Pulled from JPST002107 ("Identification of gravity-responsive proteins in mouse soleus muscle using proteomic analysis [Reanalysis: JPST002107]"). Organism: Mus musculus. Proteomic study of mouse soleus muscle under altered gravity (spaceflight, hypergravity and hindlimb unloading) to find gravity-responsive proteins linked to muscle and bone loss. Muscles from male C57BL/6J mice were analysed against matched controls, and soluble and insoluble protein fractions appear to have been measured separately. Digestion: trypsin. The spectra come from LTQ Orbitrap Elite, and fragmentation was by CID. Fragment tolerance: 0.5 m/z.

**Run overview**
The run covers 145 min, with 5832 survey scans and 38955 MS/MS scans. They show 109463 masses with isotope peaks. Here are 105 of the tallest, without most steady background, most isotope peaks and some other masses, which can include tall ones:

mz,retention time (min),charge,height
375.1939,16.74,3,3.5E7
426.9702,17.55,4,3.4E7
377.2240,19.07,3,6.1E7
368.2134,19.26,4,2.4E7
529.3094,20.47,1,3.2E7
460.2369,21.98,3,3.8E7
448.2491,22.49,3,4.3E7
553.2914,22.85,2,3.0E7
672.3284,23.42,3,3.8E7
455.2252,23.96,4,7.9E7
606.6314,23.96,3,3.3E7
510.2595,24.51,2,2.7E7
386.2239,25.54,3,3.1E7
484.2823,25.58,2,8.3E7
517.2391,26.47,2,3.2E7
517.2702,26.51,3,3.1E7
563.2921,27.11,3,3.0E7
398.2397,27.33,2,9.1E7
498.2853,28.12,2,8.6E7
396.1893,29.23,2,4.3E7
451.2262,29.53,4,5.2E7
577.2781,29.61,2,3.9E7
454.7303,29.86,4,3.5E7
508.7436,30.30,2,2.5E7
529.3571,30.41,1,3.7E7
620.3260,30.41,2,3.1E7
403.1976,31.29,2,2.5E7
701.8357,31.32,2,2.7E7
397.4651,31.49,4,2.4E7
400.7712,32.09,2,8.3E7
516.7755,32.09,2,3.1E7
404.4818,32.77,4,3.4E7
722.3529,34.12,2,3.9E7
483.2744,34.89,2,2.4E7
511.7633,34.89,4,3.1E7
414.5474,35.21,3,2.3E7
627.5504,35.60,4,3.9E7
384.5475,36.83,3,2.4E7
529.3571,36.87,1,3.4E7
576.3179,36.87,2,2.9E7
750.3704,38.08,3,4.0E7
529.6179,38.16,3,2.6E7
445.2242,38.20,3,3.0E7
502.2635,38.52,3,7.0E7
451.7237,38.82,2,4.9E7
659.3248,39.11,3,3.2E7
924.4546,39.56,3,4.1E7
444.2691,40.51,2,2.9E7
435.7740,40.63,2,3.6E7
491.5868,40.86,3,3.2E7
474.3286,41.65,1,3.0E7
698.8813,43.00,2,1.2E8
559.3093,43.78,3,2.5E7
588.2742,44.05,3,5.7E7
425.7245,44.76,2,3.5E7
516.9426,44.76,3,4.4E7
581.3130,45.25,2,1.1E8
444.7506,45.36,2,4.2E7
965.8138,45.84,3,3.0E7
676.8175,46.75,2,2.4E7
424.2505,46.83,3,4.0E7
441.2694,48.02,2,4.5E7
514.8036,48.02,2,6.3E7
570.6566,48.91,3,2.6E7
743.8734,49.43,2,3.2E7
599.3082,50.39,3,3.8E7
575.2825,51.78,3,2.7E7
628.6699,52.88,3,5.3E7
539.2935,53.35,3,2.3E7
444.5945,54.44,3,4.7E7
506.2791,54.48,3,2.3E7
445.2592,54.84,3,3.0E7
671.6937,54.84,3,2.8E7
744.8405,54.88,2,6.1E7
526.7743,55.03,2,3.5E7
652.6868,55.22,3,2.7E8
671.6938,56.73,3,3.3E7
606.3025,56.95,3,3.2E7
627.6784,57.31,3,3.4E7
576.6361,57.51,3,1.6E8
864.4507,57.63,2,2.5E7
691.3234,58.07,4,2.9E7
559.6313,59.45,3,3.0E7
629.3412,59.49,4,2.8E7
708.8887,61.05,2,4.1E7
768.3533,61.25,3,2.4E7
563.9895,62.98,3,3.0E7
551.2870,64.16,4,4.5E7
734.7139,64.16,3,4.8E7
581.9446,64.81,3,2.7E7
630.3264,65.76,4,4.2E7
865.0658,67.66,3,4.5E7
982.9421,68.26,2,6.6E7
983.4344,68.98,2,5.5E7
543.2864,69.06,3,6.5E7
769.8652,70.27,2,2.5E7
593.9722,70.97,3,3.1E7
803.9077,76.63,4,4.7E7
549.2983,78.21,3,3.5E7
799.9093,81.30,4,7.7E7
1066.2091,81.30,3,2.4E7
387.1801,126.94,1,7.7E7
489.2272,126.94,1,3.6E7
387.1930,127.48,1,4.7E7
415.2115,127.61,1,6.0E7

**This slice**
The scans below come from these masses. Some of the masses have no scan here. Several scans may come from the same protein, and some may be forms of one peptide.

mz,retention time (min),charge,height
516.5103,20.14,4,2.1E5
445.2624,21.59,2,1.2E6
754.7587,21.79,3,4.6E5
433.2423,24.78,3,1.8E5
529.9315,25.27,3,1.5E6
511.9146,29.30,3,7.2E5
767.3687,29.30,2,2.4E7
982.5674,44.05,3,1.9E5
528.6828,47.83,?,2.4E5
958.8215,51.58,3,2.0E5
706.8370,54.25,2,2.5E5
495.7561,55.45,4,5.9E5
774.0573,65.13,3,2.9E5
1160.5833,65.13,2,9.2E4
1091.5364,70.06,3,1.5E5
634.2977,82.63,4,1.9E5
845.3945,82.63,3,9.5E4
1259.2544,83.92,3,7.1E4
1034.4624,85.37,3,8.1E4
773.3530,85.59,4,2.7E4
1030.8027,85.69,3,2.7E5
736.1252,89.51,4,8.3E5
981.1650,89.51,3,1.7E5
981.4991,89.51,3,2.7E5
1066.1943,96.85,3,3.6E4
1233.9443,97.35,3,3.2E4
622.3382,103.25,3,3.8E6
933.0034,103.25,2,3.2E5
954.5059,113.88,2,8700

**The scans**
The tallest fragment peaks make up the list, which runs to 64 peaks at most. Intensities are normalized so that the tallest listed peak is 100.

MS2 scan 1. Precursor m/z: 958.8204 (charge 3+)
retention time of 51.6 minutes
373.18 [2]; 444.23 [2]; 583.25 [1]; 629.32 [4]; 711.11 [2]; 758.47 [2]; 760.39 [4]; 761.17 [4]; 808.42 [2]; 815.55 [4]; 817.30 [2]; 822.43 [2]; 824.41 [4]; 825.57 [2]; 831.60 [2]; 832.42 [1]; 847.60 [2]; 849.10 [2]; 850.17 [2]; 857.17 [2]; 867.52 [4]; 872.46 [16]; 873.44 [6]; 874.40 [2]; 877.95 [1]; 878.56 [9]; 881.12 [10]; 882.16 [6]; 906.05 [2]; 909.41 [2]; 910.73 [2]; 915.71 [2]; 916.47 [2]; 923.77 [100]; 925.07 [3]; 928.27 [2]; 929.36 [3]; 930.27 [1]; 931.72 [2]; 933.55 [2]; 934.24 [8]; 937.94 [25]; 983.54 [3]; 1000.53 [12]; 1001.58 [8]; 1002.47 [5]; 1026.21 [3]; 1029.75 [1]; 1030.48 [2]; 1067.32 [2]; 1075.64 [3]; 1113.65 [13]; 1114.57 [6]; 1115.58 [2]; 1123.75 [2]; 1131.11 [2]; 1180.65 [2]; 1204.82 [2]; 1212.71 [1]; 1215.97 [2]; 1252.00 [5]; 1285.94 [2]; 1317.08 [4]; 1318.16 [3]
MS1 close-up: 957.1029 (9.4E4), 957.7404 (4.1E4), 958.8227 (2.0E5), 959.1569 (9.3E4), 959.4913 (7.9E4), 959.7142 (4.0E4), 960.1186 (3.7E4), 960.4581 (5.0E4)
Hits:
* AGIPKEEVKEVYM[Oxidation]GN[Deamidated]VIQGGEGQAPTR (65%)
* AGIPKEEVKEVYM[Oxidation]GNVIQGGEGQAPTR as its M+1 isotope (10%)
Deamidation and a 13C precursor both add about 1 Da.
From: Acetyl-CoA acetyltransferase, mitochondrial (Acat1, Q8QZT1), if the peptide is right
Identified fragments (best match): 629.32 = y6, 815.55 = y8, 872.46 = y9, 1000.53 = y10, 1113.65 = y11, 1026.21 = y19 2+, 1075.64 = y20 2+, 1204.82 = y22 2+, 878.56 = y24 3+, 824.41 = b8, 1180.65 = b11, 881.12 = b16 2+, 937.94 = b17 2+, 1123.75 = b21 2+, 983.54 = y10-NH3, 825.57 = b8 isotope, 873.44 = y9 isotope, 1001.58 = y10 isotope, 1114.57 = y11 isotope

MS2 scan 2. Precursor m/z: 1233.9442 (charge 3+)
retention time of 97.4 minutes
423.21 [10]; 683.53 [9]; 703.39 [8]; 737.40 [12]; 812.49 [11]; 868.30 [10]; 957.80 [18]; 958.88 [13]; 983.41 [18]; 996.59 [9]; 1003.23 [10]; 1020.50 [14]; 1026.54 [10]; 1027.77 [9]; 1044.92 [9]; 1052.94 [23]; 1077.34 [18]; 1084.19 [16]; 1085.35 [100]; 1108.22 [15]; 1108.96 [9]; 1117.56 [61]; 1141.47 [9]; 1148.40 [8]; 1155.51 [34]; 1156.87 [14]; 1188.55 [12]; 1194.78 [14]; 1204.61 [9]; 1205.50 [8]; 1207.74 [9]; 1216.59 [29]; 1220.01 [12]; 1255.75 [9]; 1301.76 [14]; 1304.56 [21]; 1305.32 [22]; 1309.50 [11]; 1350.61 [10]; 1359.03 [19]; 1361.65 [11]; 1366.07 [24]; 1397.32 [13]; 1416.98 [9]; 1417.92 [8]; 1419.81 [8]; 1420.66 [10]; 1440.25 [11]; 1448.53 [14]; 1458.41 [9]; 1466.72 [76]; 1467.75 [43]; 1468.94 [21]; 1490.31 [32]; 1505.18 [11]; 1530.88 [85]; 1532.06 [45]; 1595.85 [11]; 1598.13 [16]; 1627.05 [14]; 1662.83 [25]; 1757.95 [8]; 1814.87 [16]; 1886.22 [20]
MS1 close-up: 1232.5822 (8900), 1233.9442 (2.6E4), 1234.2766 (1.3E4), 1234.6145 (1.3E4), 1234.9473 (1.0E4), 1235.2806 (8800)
Hits:
* FTQAGSEVSALLGRIPSAVGYQ[Deamidated]PTLATDMGTM[Oxidation]QER (90%)
* FTQAGSEVSALLGRIPSAVGYQ[Deamidated]PTLATDM[Oxidation]GTMQER (5%)
These differ only in where the modification sits.
From: ATP synthase F(1) complex catalytic subunit beta, mitochondrial (Atp5f1b, P56480)
Identified fragments (best match): 737.40 = y6, 868.30 = y7, 983.41 = y8, 1155.51 = y10, 1466.72 = y13, 1595.85 = y14, 1220.01 = y22 2+, 1305.32 = y24 2+, 1361.65 = y25 2+, 1397.32 = y26 2+, 1490.31 = y28 2+, 1627.05 = y31 2+, 1204.61 = b12, 1530.88 = b15, 1052.94 = b21 2+, 1117.56 = b22 2+, 1216.59 = b24 2+, 1416.98 = b28 2+, 703.39 = b7-H2O, 1207.74 = b24-H2O 2+, 1085.35 = y20 2+ or y31 3+, 1205.50 = b12 isotope, 1467.75 = y13 isotope, 1532.06 = b15 isotope

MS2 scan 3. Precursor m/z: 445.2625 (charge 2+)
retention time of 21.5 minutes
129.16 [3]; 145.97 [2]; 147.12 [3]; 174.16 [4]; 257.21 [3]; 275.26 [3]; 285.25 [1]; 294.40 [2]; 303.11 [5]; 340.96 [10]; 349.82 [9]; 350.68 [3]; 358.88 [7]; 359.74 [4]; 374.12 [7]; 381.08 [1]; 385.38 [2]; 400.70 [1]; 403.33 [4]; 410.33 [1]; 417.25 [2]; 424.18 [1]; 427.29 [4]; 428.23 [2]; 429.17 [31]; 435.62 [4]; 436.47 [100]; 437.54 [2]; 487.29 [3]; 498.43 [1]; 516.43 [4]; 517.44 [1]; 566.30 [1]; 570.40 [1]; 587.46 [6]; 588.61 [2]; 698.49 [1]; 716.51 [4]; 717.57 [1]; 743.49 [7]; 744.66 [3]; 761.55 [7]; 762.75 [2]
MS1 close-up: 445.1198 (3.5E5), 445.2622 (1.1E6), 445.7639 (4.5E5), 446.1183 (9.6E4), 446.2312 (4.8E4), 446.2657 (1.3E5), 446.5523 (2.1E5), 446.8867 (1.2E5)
Hits:
* [Acetyl]-MEAIKKK (99%)
From: Tropomyosin alpha-3 chain (Tpm3, P21107) (or a close relative)
Identified fragments: 147.12 = y1, 275.26 = y2, 403.33 = y3, 516.43 = y4, 587.46 = y5, 294.40 = y5 2+, 716.51 = y6, 358.88 = y6 2+, 174.16 = b1, 303.11 = b2, 374.12 = b3, 487.29 = b4, 743.49 = b6, 129.16 = y1-H2O, 257.21 = y2-H2O, 349.82 = y6-H2O 2+, 436.47 = precursor-H2O 2+, 517.44 = y4 isotope, 588.61 = y5 isotope, 717.57 = y6 isotope, 744.66 = b6 isotope

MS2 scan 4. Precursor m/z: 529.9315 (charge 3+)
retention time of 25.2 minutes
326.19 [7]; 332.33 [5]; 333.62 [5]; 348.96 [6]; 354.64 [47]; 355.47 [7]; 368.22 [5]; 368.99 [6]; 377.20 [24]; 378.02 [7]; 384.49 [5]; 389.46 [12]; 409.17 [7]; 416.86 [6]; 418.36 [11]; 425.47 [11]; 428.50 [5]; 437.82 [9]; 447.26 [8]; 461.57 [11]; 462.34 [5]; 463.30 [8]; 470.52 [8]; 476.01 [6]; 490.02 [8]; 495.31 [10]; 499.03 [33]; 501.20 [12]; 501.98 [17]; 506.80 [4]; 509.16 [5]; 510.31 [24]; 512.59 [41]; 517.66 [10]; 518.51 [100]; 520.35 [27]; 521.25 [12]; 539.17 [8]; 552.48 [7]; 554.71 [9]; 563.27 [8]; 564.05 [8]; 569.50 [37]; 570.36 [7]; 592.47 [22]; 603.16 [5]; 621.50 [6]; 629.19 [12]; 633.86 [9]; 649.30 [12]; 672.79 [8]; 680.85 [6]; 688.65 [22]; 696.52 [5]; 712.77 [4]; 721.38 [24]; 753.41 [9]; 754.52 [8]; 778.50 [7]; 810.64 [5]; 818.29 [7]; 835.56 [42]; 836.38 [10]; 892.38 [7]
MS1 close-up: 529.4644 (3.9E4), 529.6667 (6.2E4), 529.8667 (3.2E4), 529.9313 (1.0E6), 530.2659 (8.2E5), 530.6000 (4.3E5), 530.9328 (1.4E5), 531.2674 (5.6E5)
Hits:
* [Carbamidomethyl]-KVLGNPSNEEMNAK (40%)
* K[Carbamidomethyl]VLGNPSNEEMNAK (25%)
These differ only in where the modification sits.
From: Myosin light chain 1/3, skeletal muscle isoform (Myl1, P05977), if the peptide is right
Identified fragments (best match): 332.33 = y3, 463.30 = y4, 592.47 = y5, 721.38 = y6, 835.56 = y7, 418.36 = y7 2+, 510.31 = y9 2+, 569.50 = b5, 753.41 = b7, 499.03 = b9 2+, 563.27 = b10 2+, 629.19 = b11 2+, 552.48 = b5-NH3, 425.47 = b8-H2O 2+, 490.02 = b9-H2O 2+, 570.36 = b5 isotope, 836.38 = y7 isotope

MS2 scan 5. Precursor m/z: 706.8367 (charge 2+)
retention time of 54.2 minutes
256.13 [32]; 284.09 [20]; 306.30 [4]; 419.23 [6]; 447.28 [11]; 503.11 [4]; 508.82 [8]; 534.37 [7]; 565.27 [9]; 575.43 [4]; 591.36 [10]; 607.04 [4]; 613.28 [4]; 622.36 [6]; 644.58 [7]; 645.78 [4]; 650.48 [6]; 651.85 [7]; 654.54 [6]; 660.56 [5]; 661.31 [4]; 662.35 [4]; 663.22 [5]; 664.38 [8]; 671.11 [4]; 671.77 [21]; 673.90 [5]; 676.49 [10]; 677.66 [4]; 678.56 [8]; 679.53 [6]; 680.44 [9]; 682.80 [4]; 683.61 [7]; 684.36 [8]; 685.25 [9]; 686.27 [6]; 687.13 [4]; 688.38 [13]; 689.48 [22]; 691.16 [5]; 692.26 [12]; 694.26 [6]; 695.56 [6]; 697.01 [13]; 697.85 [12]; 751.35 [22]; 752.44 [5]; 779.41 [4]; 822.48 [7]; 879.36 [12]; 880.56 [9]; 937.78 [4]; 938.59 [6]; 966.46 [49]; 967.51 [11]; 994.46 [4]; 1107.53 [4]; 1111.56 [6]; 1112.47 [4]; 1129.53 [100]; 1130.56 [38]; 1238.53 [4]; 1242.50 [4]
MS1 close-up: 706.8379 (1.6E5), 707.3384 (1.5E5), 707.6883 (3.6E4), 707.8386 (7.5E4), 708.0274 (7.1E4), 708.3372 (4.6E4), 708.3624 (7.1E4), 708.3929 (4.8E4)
Hits:
* [Carbamidomethyl]-ILYSQC[Carbamidomethyl]GDLMR (55%)
From: Myosin light chain 6B (Myl6b, Q8CI43), if the peptide is right
Identified fragments: 306.30 = y2, 591.36 = y5, 751.35 = y6, 879.36 = y7, 966.46 = y8, 1129.53 = y9, 565.27 = y9 2+, 1242.50 = y10, 284.09 = b2, 447.28 = b3, 662.35 = b5, 822.48 = b6, 994.46 = b8, 1107.53 = b9, 1238.53 = b10, 1111.56 = y9-H2O, 256.13 = a2, 752.44 = y6 isotope, 880.56 = y7 isotope, 967.51 = y8 isotope, 1130.56 = y9 isotope

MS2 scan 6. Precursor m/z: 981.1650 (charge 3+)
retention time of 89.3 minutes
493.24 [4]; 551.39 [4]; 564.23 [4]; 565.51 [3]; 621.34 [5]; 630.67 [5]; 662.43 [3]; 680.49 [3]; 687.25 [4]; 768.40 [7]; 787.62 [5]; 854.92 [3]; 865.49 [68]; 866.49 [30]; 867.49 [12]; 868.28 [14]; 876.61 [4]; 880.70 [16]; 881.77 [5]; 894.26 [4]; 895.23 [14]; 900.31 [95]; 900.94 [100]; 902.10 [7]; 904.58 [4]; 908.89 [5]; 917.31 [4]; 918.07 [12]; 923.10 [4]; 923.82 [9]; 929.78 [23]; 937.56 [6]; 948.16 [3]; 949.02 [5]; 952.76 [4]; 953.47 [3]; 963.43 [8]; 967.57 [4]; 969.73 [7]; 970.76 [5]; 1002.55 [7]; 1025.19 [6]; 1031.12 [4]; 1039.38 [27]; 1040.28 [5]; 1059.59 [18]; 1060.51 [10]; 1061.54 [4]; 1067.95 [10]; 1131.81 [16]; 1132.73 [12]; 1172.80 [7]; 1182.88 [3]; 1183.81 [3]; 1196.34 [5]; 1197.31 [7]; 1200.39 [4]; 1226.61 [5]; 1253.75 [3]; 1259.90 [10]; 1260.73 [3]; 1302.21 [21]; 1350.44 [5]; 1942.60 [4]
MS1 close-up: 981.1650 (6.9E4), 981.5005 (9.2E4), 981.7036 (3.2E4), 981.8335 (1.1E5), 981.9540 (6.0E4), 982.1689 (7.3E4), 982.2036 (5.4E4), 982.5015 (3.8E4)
Hits:
* VGSPPLEKFNIWGGSLSLGHPFGATGC[Carbamidomethyl]R (99%)
From: Trifunctional enzyme subunit beta, mitochondrial (Hadhb, Q99JY0)
Identified fragments: 493.24 = y4, 564.23 = y5, 621.34 = y6, 768.40 = y7, 865.49 = y8, 1002.55 = y9, 1059.59 = y10, 787.62 = y16 2+, 880.70 = y17 2+, 1067.95 = y20 2+, 1131.81 = y21 2+, 1196.34 = y22 2+, 900.31 = y25 3+, 551.39 = b6, 680.49 = b7, 1039.38 = b20 2+, 662.43 = b7-H2O, 876.61 = b17-H2O 2+, 866.49 = y8 isotope, 1060.51 = y10 isotope

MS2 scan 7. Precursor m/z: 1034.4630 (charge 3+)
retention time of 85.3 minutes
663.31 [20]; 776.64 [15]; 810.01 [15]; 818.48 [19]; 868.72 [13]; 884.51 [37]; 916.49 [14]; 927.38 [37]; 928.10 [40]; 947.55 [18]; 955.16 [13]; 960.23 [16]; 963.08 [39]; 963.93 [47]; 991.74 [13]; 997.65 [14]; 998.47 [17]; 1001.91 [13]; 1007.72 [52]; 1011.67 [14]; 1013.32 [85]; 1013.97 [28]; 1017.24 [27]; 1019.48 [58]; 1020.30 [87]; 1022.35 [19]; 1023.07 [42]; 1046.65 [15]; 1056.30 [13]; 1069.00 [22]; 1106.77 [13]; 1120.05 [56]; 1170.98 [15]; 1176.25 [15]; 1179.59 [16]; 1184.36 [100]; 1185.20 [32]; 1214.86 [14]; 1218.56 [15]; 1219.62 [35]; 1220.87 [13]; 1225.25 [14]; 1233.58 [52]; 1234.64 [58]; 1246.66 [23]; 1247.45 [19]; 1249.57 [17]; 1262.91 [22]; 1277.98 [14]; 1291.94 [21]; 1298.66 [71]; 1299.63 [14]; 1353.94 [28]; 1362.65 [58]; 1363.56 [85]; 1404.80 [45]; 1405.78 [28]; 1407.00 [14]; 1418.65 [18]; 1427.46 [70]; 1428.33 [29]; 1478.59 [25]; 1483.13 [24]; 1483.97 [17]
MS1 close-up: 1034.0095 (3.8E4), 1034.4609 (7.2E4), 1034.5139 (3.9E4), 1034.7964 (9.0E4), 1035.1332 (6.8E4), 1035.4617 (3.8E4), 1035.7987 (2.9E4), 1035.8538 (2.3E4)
Hits:
* M[Oxidation]TEEEVETVLAGHEDSNGC[Carbamidomethyl]INYEAFLK (90%)
From: Myosin light chain 6B (Myl6b, Q8CI43)
Identified fragments: 884.51 = y7, 997.65 = y8, 927.38 = y16 2+, 963.08 = y17 2+, 1019.48 = y18 2+, 1069.00 = y19 2+, 1184.36 = y21 2+, 1233.58 = y22 2+, 1362.65 = y24 2+, 1427.46 = y25 2+, 1478.59 = b26 2+

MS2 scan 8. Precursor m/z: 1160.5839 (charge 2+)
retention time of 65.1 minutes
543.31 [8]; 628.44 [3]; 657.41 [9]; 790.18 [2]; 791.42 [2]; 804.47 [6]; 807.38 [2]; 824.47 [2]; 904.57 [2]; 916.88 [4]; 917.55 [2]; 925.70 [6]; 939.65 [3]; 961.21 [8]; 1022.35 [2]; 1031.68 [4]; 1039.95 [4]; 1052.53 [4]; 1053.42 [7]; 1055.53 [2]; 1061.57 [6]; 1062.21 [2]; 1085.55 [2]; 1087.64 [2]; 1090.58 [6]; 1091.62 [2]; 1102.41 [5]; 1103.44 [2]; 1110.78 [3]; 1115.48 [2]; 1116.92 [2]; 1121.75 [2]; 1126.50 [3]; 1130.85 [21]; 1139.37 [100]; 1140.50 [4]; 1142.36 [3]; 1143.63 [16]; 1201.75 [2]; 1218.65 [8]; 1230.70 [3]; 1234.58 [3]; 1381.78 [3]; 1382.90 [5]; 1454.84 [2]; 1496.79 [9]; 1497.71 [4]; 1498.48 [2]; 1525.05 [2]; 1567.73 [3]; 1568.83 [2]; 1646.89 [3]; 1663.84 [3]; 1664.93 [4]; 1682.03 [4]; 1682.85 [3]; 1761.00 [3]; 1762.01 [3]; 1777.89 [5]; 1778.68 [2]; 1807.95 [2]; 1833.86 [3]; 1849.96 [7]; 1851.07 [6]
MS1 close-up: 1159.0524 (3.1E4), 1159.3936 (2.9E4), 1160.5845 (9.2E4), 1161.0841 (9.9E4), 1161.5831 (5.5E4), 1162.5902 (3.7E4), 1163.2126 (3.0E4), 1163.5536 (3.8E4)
Hits:
* VVANSPANADYQER[Deamidated]FNPSVLK (90%)
From: Isoform 2 of LIM domain-binding protein 3 (Ldb3, Q9JKS4-2) (or a close relative)
Identified fragments: 543.31 = y5, 657.41 = y6, 804.47 = y7, 1090.58 = y9, 1218.65 = y10, 1381.78 = y11, 1496.79 = y12, 1567.73 = y13, 1849.96 = y16, 1061.57 = y19 2+, 824.47 = b9, 1230.70 = b12, 1777.89 = b16, 807.38 = b9-NH3, 1085.55 = b11-NH3, 1646.89 = b15-NH3, 1091.62 = y9 isotope, 1497.71 = y12 isotope, 1568.83 = y13 isotope, 1851.07 = y16 isotope

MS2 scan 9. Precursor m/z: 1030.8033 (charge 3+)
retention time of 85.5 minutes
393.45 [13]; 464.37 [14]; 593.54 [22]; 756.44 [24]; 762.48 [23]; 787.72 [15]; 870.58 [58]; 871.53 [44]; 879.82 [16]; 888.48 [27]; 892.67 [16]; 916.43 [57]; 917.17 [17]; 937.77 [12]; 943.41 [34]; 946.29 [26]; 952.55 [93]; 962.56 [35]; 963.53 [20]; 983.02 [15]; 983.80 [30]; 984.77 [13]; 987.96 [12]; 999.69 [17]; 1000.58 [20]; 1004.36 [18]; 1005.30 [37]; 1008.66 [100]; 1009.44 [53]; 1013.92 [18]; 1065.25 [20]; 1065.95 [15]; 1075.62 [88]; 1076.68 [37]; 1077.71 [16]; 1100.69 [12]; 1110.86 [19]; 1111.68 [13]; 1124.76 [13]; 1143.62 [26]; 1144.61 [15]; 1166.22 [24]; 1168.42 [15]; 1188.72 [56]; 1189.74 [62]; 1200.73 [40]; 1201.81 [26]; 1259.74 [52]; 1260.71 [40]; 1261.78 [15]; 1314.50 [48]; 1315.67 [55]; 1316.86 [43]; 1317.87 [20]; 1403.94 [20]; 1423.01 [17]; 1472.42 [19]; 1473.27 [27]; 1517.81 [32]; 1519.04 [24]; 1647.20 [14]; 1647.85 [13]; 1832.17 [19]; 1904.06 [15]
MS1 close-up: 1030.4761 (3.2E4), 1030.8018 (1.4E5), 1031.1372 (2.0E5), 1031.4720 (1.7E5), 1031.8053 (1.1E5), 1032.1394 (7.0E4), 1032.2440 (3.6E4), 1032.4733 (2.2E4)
Hits:
* M[Oxidation]KEEEVEALLAGQEDSN[Deamidated]GC[Carbamidomethyl]INYEAFVK (95%)
From: Myosin light chain 1/3, skeletal muscle isoform (Myl1, P05977)
Identified fragments: 393.45 = y3, 464.37 = y4, 593.54 = y5, 756.44 = y6, 870.58 = y7, 983.80 = y8, 1143.62 = y9, 1200.73 = y10, 1315.67 = y11, 1517.81 = y13, 916.43 = y16 2+, 1008.66 = y18 2+, 1065.25 = y19 2+, 1100.69 = y20 2+, 1472.42 = y26 2+, 762.48 = b6, 962.56 = b8, 1075.62 = b9, 1188.72 = b10, 1259.74 = b11, 787.72 = b14 2+, 946.29 = b17 2+, 1168.42 = b21 2+, 1314.50 = b23 2+, 999.69 = y18-H2O 2+, 963.53 = b8 isotope, 984.77 = y8 isotope, 1076.68 = b9 isotope, 1144.61 = y9 isotope, 1201.81 = y10 isotope, 1260.71 = b11 isotope

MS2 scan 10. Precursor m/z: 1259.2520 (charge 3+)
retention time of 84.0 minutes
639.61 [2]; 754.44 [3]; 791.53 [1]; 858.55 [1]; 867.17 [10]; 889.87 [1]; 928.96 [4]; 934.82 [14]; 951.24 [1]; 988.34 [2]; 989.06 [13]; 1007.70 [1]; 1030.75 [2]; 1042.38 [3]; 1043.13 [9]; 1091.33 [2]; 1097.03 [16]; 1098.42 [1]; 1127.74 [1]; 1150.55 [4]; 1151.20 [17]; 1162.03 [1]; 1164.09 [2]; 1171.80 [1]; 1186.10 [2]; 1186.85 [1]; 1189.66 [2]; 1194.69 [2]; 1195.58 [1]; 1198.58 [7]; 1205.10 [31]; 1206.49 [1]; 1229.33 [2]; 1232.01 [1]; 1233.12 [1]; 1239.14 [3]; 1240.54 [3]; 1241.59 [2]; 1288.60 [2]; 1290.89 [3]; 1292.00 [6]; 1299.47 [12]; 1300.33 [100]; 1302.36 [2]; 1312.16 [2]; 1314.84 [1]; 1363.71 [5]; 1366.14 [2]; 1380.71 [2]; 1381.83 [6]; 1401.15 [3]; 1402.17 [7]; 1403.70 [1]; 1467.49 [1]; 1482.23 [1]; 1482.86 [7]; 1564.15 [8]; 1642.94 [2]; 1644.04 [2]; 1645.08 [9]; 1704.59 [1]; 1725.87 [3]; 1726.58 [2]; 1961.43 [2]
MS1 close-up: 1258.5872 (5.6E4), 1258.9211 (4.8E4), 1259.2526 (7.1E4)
Hits:
* GRDGVDGPMGPPGPP[Oxidation]GSPGPPGSPAPPGLTGNFAAQYSDK as its M+3 isotope (5%)
* GRDGVDGPMGPPGPPGSPGPPGSPAPP[Oxidation]GLTGNFAAQYSDK as its M+3 isotope (5%)
* GRDGVDGPMGPP[Oxidation]GPPGSPGPPGSPAPPGLTGNFAAQYSDK as its M+3 isotope (5%)
* GRDGVDGPMGPPGPPGSPGPP[Oxidation]GSPAPPGLTGNFAAQYSDK as its M+3 isotope (5%)
These differ only in where the modification sits.
From: Collagen alpha-2(I) chain (Col1a2, Q01149), if the peptide is right
Identified fragments (best match): 1043.13 = y9, 1290.89 = y27 2+, 1645.08 = y35 2+, 754.44 = b8, 867.17 = b9-H2O or y17 2+

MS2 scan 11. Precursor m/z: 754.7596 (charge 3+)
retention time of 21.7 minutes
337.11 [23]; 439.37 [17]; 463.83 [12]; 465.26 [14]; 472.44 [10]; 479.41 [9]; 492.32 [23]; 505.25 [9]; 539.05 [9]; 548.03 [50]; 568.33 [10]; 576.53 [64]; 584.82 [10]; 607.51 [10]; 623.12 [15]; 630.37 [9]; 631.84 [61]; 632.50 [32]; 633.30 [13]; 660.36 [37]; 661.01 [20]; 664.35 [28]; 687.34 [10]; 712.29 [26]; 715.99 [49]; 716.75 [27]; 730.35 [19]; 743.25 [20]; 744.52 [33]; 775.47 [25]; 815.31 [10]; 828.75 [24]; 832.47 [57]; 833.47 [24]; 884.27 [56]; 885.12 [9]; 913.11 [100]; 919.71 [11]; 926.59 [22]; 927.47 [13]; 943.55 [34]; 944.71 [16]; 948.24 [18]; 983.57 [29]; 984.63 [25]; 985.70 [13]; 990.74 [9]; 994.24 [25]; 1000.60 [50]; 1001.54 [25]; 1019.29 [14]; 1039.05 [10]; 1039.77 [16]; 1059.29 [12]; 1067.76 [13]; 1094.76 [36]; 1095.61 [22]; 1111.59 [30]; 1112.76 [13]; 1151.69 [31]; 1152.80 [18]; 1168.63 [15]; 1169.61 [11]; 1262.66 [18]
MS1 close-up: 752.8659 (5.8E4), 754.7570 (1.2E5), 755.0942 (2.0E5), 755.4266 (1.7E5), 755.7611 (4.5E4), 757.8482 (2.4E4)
Hits: unidentified

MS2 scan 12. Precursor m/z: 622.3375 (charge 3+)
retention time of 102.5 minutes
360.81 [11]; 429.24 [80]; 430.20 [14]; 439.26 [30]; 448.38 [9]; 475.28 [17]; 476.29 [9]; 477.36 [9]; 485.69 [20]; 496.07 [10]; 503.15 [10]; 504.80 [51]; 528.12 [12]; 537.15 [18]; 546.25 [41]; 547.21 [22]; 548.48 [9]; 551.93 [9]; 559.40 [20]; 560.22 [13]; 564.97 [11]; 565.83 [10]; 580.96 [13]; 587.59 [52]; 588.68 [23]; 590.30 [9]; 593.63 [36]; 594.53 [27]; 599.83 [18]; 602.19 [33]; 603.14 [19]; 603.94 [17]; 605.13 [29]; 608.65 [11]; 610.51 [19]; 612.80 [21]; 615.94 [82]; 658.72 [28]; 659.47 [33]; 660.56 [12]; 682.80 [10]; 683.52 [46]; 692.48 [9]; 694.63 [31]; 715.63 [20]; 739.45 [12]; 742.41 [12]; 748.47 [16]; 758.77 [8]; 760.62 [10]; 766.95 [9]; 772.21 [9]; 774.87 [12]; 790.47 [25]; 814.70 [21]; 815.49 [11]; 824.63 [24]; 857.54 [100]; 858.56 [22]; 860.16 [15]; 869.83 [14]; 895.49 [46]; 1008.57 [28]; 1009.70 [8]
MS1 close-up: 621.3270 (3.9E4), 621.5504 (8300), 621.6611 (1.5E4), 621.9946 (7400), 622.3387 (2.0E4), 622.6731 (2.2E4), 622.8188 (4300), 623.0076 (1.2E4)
Hits:
* RVDFETFLPMLQAVAK (99%)
From: Myosin light chain 6B (Myl6b, Q8CI43)
Identified fragments: 760.62 = y7, 857.54 = y8, 429.24 = y8 2+, 559.40 = y10 2+, 748.47 = b6, 895.49 = b7, 448.38 = b7 2+, 1008.57 = b8, 504.80 = b8 2+, 774.87 = b13 2+, 824.63 = b14 2+, 860.16 = b15 2+, 858.56 = y8 isotope, 1009.70 = b8 isotope

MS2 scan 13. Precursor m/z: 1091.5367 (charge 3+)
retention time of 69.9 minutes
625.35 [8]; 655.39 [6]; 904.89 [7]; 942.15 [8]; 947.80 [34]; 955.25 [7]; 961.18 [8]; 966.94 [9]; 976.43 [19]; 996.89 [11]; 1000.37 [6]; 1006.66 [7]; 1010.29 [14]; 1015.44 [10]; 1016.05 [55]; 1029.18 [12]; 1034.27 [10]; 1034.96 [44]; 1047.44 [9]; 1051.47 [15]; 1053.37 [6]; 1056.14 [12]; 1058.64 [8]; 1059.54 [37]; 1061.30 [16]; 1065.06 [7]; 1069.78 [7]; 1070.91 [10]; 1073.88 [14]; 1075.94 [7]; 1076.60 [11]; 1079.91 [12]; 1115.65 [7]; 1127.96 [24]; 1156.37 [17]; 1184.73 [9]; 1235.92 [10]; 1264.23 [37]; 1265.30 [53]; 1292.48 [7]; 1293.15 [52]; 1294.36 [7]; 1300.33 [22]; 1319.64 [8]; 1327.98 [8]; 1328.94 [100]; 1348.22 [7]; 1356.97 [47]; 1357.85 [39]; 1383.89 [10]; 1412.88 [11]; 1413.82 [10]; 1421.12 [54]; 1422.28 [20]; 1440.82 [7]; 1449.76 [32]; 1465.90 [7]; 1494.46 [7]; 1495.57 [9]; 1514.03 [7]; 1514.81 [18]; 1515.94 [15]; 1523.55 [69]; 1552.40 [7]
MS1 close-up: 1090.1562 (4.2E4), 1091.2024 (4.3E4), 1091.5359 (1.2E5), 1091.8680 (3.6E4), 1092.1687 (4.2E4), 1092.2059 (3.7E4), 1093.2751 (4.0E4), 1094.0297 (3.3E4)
Hits: no reliable match

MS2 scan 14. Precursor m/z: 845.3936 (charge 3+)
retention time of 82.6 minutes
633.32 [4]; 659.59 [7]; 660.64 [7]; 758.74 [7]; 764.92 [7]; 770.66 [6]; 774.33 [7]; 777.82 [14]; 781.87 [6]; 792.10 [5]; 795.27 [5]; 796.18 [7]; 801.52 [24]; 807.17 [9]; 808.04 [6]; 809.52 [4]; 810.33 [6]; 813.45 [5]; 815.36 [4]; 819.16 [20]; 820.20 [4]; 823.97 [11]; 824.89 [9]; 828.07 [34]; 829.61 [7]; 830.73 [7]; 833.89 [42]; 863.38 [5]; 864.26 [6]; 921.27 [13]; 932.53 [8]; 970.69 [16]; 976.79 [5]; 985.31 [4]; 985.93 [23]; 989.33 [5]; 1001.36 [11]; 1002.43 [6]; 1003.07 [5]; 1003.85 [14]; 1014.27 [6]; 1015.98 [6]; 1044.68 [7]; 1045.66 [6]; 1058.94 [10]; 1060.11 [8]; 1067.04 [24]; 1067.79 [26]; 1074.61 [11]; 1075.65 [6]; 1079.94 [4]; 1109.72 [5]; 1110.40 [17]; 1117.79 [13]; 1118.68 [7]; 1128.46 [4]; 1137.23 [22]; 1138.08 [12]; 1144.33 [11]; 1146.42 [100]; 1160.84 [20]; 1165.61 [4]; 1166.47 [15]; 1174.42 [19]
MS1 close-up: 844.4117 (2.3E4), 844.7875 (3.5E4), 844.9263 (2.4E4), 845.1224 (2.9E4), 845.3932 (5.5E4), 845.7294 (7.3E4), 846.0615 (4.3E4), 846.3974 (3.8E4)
Hits:
* DQGTYEDYLEGLRVFDKEGN[Deamidated]GK (90%)
From: Myosin light chain 6B (Myl6b, Q8CI43)
Identified fragments: 633.32 = y6, 781.87 = y14 2+, 921.27 = y16 2+, 985.93 = y17 2+, 1067.04 = y18 2+, 1117.79 = y19 2+, 1146.42 = y20 2+, 807.17 = y21 3+, 1166.47 = b20 2+, 777.82 = b20 3+, 1137.23 = y20-H2O 2+

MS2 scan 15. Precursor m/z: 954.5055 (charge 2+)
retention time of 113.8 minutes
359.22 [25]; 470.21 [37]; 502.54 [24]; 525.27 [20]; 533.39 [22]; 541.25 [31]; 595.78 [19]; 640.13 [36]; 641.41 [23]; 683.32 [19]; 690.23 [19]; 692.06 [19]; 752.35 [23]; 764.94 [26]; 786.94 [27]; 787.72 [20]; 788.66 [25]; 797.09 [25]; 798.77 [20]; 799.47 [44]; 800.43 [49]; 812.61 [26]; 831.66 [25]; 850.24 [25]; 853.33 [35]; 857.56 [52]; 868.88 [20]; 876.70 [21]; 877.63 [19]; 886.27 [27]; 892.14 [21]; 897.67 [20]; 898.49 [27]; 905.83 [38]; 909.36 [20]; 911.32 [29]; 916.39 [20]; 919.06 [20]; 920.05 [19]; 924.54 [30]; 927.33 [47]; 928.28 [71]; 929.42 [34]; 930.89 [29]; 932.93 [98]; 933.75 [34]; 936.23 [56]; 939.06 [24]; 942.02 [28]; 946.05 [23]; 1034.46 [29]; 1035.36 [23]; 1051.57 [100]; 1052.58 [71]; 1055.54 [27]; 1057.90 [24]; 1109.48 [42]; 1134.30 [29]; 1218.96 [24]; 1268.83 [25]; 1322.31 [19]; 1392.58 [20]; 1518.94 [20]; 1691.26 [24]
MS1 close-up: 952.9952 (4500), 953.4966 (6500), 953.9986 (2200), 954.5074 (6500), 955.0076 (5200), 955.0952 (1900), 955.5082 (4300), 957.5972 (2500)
Hits: none found

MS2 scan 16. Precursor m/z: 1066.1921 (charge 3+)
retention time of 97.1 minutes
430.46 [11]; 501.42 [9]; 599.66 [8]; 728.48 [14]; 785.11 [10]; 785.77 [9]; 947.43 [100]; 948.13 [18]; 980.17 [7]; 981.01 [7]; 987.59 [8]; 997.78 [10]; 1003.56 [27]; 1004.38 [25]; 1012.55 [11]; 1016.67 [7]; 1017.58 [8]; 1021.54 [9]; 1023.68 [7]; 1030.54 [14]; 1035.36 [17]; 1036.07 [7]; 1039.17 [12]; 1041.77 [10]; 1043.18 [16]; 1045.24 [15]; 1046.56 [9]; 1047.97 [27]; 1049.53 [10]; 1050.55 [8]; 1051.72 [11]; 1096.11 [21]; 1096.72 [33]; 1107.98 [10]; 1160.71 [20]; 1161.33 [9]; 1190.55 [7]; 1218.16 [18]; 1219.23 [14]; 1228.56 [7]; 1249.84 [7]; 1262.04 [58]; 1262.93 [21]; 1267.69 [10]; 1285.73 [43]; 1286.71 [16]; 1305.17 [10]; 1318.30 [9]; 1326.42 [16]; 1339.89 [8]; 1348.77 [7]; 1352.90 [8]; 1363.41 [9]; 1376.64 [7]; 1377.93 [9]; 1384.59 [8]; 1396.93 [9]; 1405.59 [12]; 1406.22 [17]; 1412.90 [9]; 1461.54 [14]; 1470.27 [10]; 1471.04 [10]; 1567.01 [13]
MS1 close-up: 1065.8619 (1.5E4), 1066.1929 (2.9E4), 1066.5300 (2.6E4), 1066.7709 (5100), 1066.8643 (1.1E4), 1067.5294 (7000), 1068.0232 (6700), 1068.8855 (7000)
Hits:
* EQEGTESDEGQLPQVLEELKDLQVAPGTR as its M+1 isotope (75%)
* EQEGTESDEGQLPQ[Deamidated]VLEELKDLQVAPGTR (5%)
From: Obscurin (Obscn, A2AAJ9)
Identified fragments (best match): 430.46 = y4, 501.42 = y5, 728.48 = y7, 785.11 = y14 2+, 947.43 = y17 2+, 1003.56 = y18 2+, 1096.11 = y20 2+, 1160.71 = y21 2+, 1218.16 = y22 2+, 1262.04 = y23 2+, 1326.42 = y24 2+, 1376.64 = y25 2+, 1405.59 = y26 2+, 980.17 = y27 3+, 1190.55 = b11, 599.66 = y16 3+ or y11 2+

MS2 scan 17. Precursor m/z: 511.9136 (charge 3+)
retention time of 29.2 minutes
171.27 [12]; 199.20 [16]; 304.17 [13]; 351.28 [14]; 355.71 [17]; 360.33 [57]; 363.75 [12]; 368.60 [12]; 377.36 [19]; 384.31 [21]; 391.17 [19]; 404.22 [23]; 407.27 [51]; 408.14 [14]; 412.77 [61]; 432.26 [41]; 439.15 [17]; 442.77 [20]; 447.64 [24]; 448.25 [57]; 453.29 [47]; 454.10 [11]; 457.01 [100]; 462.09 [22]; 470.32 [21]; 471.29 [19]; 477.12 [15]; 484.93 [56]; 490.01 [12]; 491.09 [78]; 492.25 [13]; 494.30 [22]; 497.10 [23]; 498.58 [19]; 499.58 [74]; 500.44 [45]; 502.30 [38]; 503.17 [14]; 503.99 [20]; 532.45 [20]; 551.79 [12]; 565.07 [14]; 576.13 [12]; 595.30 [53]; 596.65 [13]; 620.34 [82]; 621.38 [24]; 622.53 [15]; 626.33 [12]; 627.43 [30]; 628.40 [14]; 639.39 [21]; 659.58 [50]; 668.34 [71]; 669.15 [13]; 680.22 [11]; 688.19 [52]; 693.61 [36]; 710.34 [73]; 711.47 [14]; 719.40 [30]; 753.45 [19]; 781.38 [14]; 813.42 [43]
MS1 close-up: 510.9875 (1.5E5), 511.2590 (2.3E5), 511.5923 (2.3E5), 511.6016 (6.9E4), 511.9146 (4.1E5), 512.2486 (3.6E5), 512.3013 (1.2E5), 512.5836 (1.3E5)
Against scan 8, this peptide measures about 786.43 Da lighter. Shifted by that mass: scan 8's y9 to 304.17 (y2 here), y10 to 432.26 (y3 here), y11 to 595.30 (y4 here), y12 to 710.34 (y5 here), y13 to 781.38 (y6 here).
Hits:
* VVANSPANADYQER (99%)
From: Isoform 2 of LIM domain-binding protein 3 (Ldb3, Q9JKS4-2) (or a close relative)
Identified fragments: 304.17 = y2, 432.26 = y3, 595.30 = y4, 710.34 = y5, 781.38 = y6, 448.25 = y7 2+, 532.45 = y9 2+, 576.13 = y10 2+, 668.34 = y12 2+, 199.20 = b2, 384.31 = b4, 639.39 = b7, 753.45 = b8, 377.36 = b8 2+, 412.77 = b9 2+, 470.32 = b10 2+, 551.79 = b11 2+, 453.29 = b5-H2O, 171.27 = a2, 454.10 = b5-H2O isotope, 711.47 = y5 isotope

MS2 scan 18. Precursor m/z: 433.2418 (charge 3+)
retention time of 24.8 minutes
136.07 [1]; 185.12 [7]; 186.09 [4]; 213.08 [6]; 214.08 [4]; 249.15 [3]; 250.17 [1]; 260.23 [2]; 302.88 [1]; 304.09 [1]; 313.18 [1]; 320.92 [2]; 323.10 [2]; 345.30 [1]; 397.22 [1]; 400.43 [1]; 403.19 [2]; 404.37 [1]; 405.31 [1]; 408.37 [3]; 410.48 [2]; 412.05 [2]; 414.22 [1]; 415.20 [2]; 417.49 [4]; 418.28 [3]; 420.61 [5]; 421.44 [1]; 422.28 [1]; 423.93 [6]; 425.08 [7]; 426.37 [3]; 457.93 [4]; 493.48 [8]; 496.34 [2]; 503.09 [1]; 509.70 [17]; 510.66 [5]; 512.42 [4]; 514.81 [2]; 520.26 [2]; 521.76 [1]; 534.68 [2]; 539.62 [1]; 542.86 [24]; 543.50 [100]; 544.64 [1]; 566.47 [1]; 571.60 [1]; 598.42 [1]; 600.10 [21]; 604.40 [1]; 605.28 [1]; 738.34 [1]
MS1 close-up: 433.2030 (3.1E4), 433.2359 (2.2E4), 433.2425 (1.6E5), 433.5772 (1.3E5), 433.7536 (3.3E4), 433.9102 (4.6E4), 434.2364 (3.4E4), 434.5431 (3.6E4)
Hits:
* VLGNPKNEE[Carbamidomethyl]LK (30%)
* VLGNPK[Carbamidomethyl]NEELK (25%)
* VLGNPKNE[Carbamidomethyl]ELK (20%)
These differ only in where the modification sits.
From: Myosin light chain 6B (Myl6b, Q8CI43), if the peptide is right
Identified fragments (best match): 457.93 = y7 2+, 543.50 = y9 2+, 600.10 = y10 2+, 213.08 = b2, 185.12 = a2

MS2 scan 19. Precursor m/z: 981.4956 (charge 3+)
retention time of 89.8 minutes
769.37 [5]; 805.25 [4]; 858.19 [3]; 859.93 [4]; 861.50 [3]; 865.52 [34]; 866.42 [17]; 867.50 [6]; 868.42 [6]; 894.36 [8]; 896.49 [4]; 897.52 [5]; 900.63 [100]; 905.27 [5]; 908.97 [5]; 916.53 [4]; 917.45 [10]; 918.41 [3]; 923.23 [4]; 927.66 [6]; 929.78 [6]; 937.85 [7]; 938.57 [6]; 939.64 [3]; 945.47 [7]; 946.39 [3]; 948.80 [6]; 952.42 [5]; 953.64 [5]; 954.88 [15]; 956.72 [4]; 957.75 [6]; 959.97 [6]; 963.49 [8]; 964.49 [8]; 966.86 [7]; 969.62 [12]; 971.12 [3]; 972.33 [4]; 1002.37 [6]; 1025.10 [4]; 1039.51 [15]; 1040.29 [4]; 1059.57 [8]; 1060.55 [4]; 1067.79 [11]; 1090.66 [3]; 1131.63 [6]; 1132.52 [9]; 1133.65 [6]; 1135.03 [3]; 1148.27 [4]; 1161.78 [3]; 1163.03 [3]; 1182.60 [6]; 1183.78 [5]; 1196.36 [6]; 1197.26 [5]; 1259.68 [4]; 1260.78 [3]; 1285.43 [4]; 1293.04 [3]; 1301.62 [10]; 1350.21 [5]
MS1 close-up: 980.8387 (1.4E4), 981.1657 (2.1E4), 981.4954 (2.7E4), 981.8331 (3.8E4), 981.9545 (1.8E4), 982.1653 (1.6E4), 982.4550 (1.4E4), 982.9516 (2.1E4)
Hits:
* VGSPPLEKFN[Deamidated]IWGGSLSLGHPFGATGC[Carbamidomethyl]R (40%)
From: Trifunctional enzyme subunit beta, mitochondrial (Hadhb, Q99JY0), if the peptide is right
Identified fragments: 865.52 = y8, 1059.57 = y10, 1259.68 = y12, 1067.79 = y20 2+, 1132.52 = y21 2+, 1301.62 = y24 2+, 900.63 = y25 3+, 1039.51 = b20 2+, 866.42 = y8 isotope, 1060.55 = y10 isotope, 1260.78 = y12 isotope

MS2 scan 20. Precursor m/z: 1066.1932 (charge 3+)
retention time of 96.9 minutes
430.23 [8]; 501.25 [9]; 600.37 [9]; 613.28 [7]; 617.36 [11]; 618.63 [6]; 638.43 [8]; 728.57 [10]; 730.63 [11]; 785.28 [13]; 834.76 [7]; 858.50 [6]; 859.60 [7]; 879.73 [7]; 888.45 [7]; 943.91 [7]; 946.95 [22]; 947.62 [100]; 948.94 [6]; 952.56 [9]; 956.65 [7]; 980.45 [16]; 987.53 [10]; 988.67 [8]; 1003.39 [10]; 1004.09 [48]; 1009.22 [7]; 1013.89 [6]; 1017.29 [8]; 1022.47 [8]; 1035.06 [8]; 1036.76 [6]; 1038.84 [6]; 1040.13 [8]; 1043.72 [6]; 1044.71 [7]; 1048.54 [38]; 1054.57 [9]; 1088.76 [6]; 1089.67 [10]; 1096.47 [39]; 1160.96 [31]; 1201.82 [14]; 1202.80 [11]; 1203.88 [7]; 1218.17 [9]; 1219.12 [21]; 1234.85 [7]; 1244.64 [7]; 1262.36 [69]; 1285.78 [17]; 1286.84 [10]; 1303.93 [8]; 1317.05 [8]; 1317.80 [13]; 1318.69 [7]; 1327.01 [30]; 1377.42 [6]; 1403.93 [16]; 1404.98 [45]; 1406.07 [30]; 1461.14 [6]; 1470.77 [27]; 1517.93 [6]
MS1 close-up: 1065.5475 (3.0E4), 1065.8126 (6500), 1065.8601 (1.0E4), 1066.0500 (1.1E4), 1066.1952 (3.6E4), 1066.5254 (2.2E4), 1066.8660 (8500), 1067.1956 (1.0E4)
Hits:
* EQEGTESDEGQLPQ[Deamidated]VLEELKDLQVAPGTR (40%)
* EQEGTESDEGQLPQVLEELKDLQVAPGTR as its M+1 isotope (35%)
* EQEGTESDEGQLPQVLEELKDLQ[Deamidated]VAPGTR (10%)
From: Obscurin (Obscn, A2AAJ9)
Identified fragments (best match): 430.23 = y4, 501.25 = y5, 600.37 = y6, 956.65 = y9, 785.28 = y14 2+, 834.76 = y15 2+, 947.62 = y17 2+, 1004.09 = y18 2+, 1096.47 = y20 2+, 1160.96 = y21 2+, 1219.12 = y22 2+, 1262.36 = y23 2+, 1377.42 = y25 2+, 1317.80 = y24-H2O 2+, 728.57 = y7 or y13 2+, 1327.01 = y24 2+ or y12

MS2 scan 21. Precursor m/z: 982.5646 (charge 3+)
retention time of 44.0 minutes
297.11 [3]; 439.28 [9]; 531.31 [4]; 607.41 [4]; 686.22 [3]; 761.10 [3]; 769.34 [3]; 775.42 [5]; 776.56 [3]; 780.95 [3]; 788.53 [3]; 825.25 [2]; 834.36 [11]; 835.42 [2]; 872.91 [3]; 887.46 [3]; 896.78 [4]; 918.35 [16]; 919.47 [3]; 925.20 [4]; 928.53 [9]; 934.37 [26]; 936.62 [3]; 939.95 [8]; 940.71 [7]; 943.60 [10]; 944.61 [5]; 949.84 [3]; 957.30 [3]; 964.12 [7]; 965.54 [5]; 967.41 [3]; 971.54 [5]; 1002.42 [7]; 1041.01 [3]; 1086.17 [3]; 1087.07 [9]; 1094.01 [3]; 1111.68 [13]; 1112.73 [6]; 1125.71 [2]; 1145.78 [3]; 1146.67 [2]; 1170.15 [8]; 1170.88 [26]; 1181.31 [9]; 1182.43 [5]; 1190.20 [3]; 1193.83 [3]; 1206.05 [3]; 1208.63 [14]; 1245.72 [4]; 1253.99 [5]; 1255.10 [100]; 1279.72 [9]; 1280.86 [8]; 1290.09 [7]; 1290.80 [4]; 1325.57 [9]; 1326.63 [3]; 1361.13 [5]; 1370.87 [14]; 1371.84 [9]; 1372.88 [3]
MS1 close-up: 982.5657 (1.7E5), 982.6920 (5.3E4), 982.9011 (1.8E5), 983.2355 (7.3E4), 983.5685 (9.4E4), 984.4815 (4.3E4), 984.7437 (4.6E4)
Hits:
* KPAAAPAPAPAPAPAPAKPKEEKIDLSAIK (99%)
From: Myosin light chain 1/3, skeletal muscle isoform (Myl1, P05977)
Identified fragments: 531.31 = y5, 1145.78 = y10, 1370.87 = y12, 834.36 = y15 2+, 918.35 = y17 2+, 1086.17 = y21 2+, 1170.15 = y23 2+, 1325.57 = y27 2+, 939.95 = y29 3+, 439.28 = b5, 607.41 = b7, 775.42 = b9, 943.60 = b11, 1111.68 = b13, 1208.63 = b14, 1279.72 = b15, 788.53 = b18 2+, 965.54 = b21 2+, 776.56 = b9 isotope, 1146.67 = y10 isotope, 1280.86 = b15 isotope, 1371.84 = y12 isotope

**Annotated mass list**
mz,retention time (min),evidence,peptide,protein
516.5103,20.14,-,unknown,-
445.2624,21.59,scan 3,[Acetyl]-MEAIKKK,Tpm3 (or a close relative)
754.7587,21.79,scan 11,unknown,-
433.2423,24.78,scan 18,VLGNPKNEE[Carbamidomethyl]LK (only a guess),"Myl6b, if the peptide is right"
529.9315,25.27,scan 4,[Carbamidomethyl]-KVLGNPSNEEMNAK (only a guess),"Myl1, if the peptide is right"
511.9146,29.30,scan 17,VVANSPANADYQER,Ldb3 (or a close relative)
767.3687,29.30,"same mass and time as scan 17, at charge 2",VVANSPANADYQER,Ldb3 (or a close relative)
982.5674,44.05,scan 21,KPAAAPAPAPAPAPAPAKPKEEKIDLSAIK,Myl1
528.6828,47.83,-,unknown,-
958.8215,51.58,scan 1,AGIPKEEVKEVYM[Oxidation]GN[Deamidated]VIQGGEGQAPTR (uncertain),"Acat1, if the peptide is right"
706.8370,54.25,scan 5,[Carbamidomethyl]-ILYSQC[Carbamidomethyl]GDLMR (uncertain),"Myl6b, if the peptide is right"
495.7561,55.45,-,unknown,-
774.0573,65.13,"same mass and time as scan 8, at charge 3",VVANSPANADYQER[Deamidated]FNPSVLK,Ldb3 (or a close relative)
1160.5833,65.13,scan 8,VVANSPANADYQER[Deamidated]FNPSVLK,Ldb3 (or a close relative)
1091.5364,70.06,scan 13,unknown,-
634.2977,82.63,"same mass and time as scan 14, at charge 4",DQGTYEDYLEGLRVFDKEGN[Deamidated]GK,Myl6b
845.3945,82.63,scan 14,DQGTYEDYLEGLRVFDKEGN[Deamidated]GK,Myl6b
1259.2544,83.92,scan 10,GRDGVDGPMGPPGPP[Oxidation]GSPGPPGSPAPPGLTGNFAAQYSDK as its M+3 isotope (only a guess),"Col1a2, if the peptide is right"
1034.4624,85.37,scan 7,M[Oxidation]TEEEVETVLAGHEDSNGC[Carbamidomethyl]INYEAFLK,Myl6b
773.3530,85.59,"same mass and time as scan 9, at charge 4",M[Oxidation]KEEEVEALLAGQEDSN[Deamidated]GC[Carbamidomethyl]INYEAFVK,Myl1
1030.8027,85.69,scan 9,M[Oxidation]KEEEVEALLAGQEDSN[Deamidated]GC[Carbamidomethyl]INYEAFVK,Myl1
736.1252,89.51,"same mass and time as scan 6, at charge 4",VGSPPLEKFNIWGGSLSLGHPFGATGC[Carbamidomethyl]R,Hadhb
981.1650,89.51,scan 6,VGSPPLEKFNIWGGSLSLGHPFGATGC[Carbamidomethyl]R,Hadhb
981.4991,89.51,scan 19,VGSPPLEKFN[Deamidated]IWGGSLSLGHPFGATGC[Carbamidomethyl]R (only a guess),"Hadhb, if the peptide is right"
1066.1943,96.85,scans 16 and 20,EQEGTESDEGQLPQVLEELKDLQVAPGTR as its M+1 isotope (modification uncertain),Obscn
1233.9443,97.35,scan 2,FTQAGSEVSALLGRIPSAVGYQ[Deamidated]PTLATDMGTM[Oxidation]QER (site uncertain),Atp5f1b
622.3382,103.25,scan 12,RVDFETFLPMLQAVAK,Myl6b
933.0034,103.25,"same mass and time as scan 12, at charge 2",RVDFETFLPMLQAVAK,Myl6b
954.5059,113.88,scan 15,unknown,-

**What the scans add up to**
- Scans 7, 12 and 14: 3 peptides of Myosin light chain 6B (Myl6b, Q8CI43). These scans cover residues 120-135, 138-159 and 176-202 of its 207 residues. Scans 5 and 18 may belong here too.
- Scans 8 and 17: 2 peptides of Isoform 2 of LIM domain-binding protein 3 (Ldb3, Q9JKS4-2). These scans cover residues 108-128 of its 684 residues. Each could also come from a close relative.
- Scans 9 and 21: 2 peptides of Myosin light chain 1/3, skeletal muscle isoform (Myl1, P05977). These scans cover residues 9-38 and 157-183 of its 188 residues. Scan 4 may belong here too.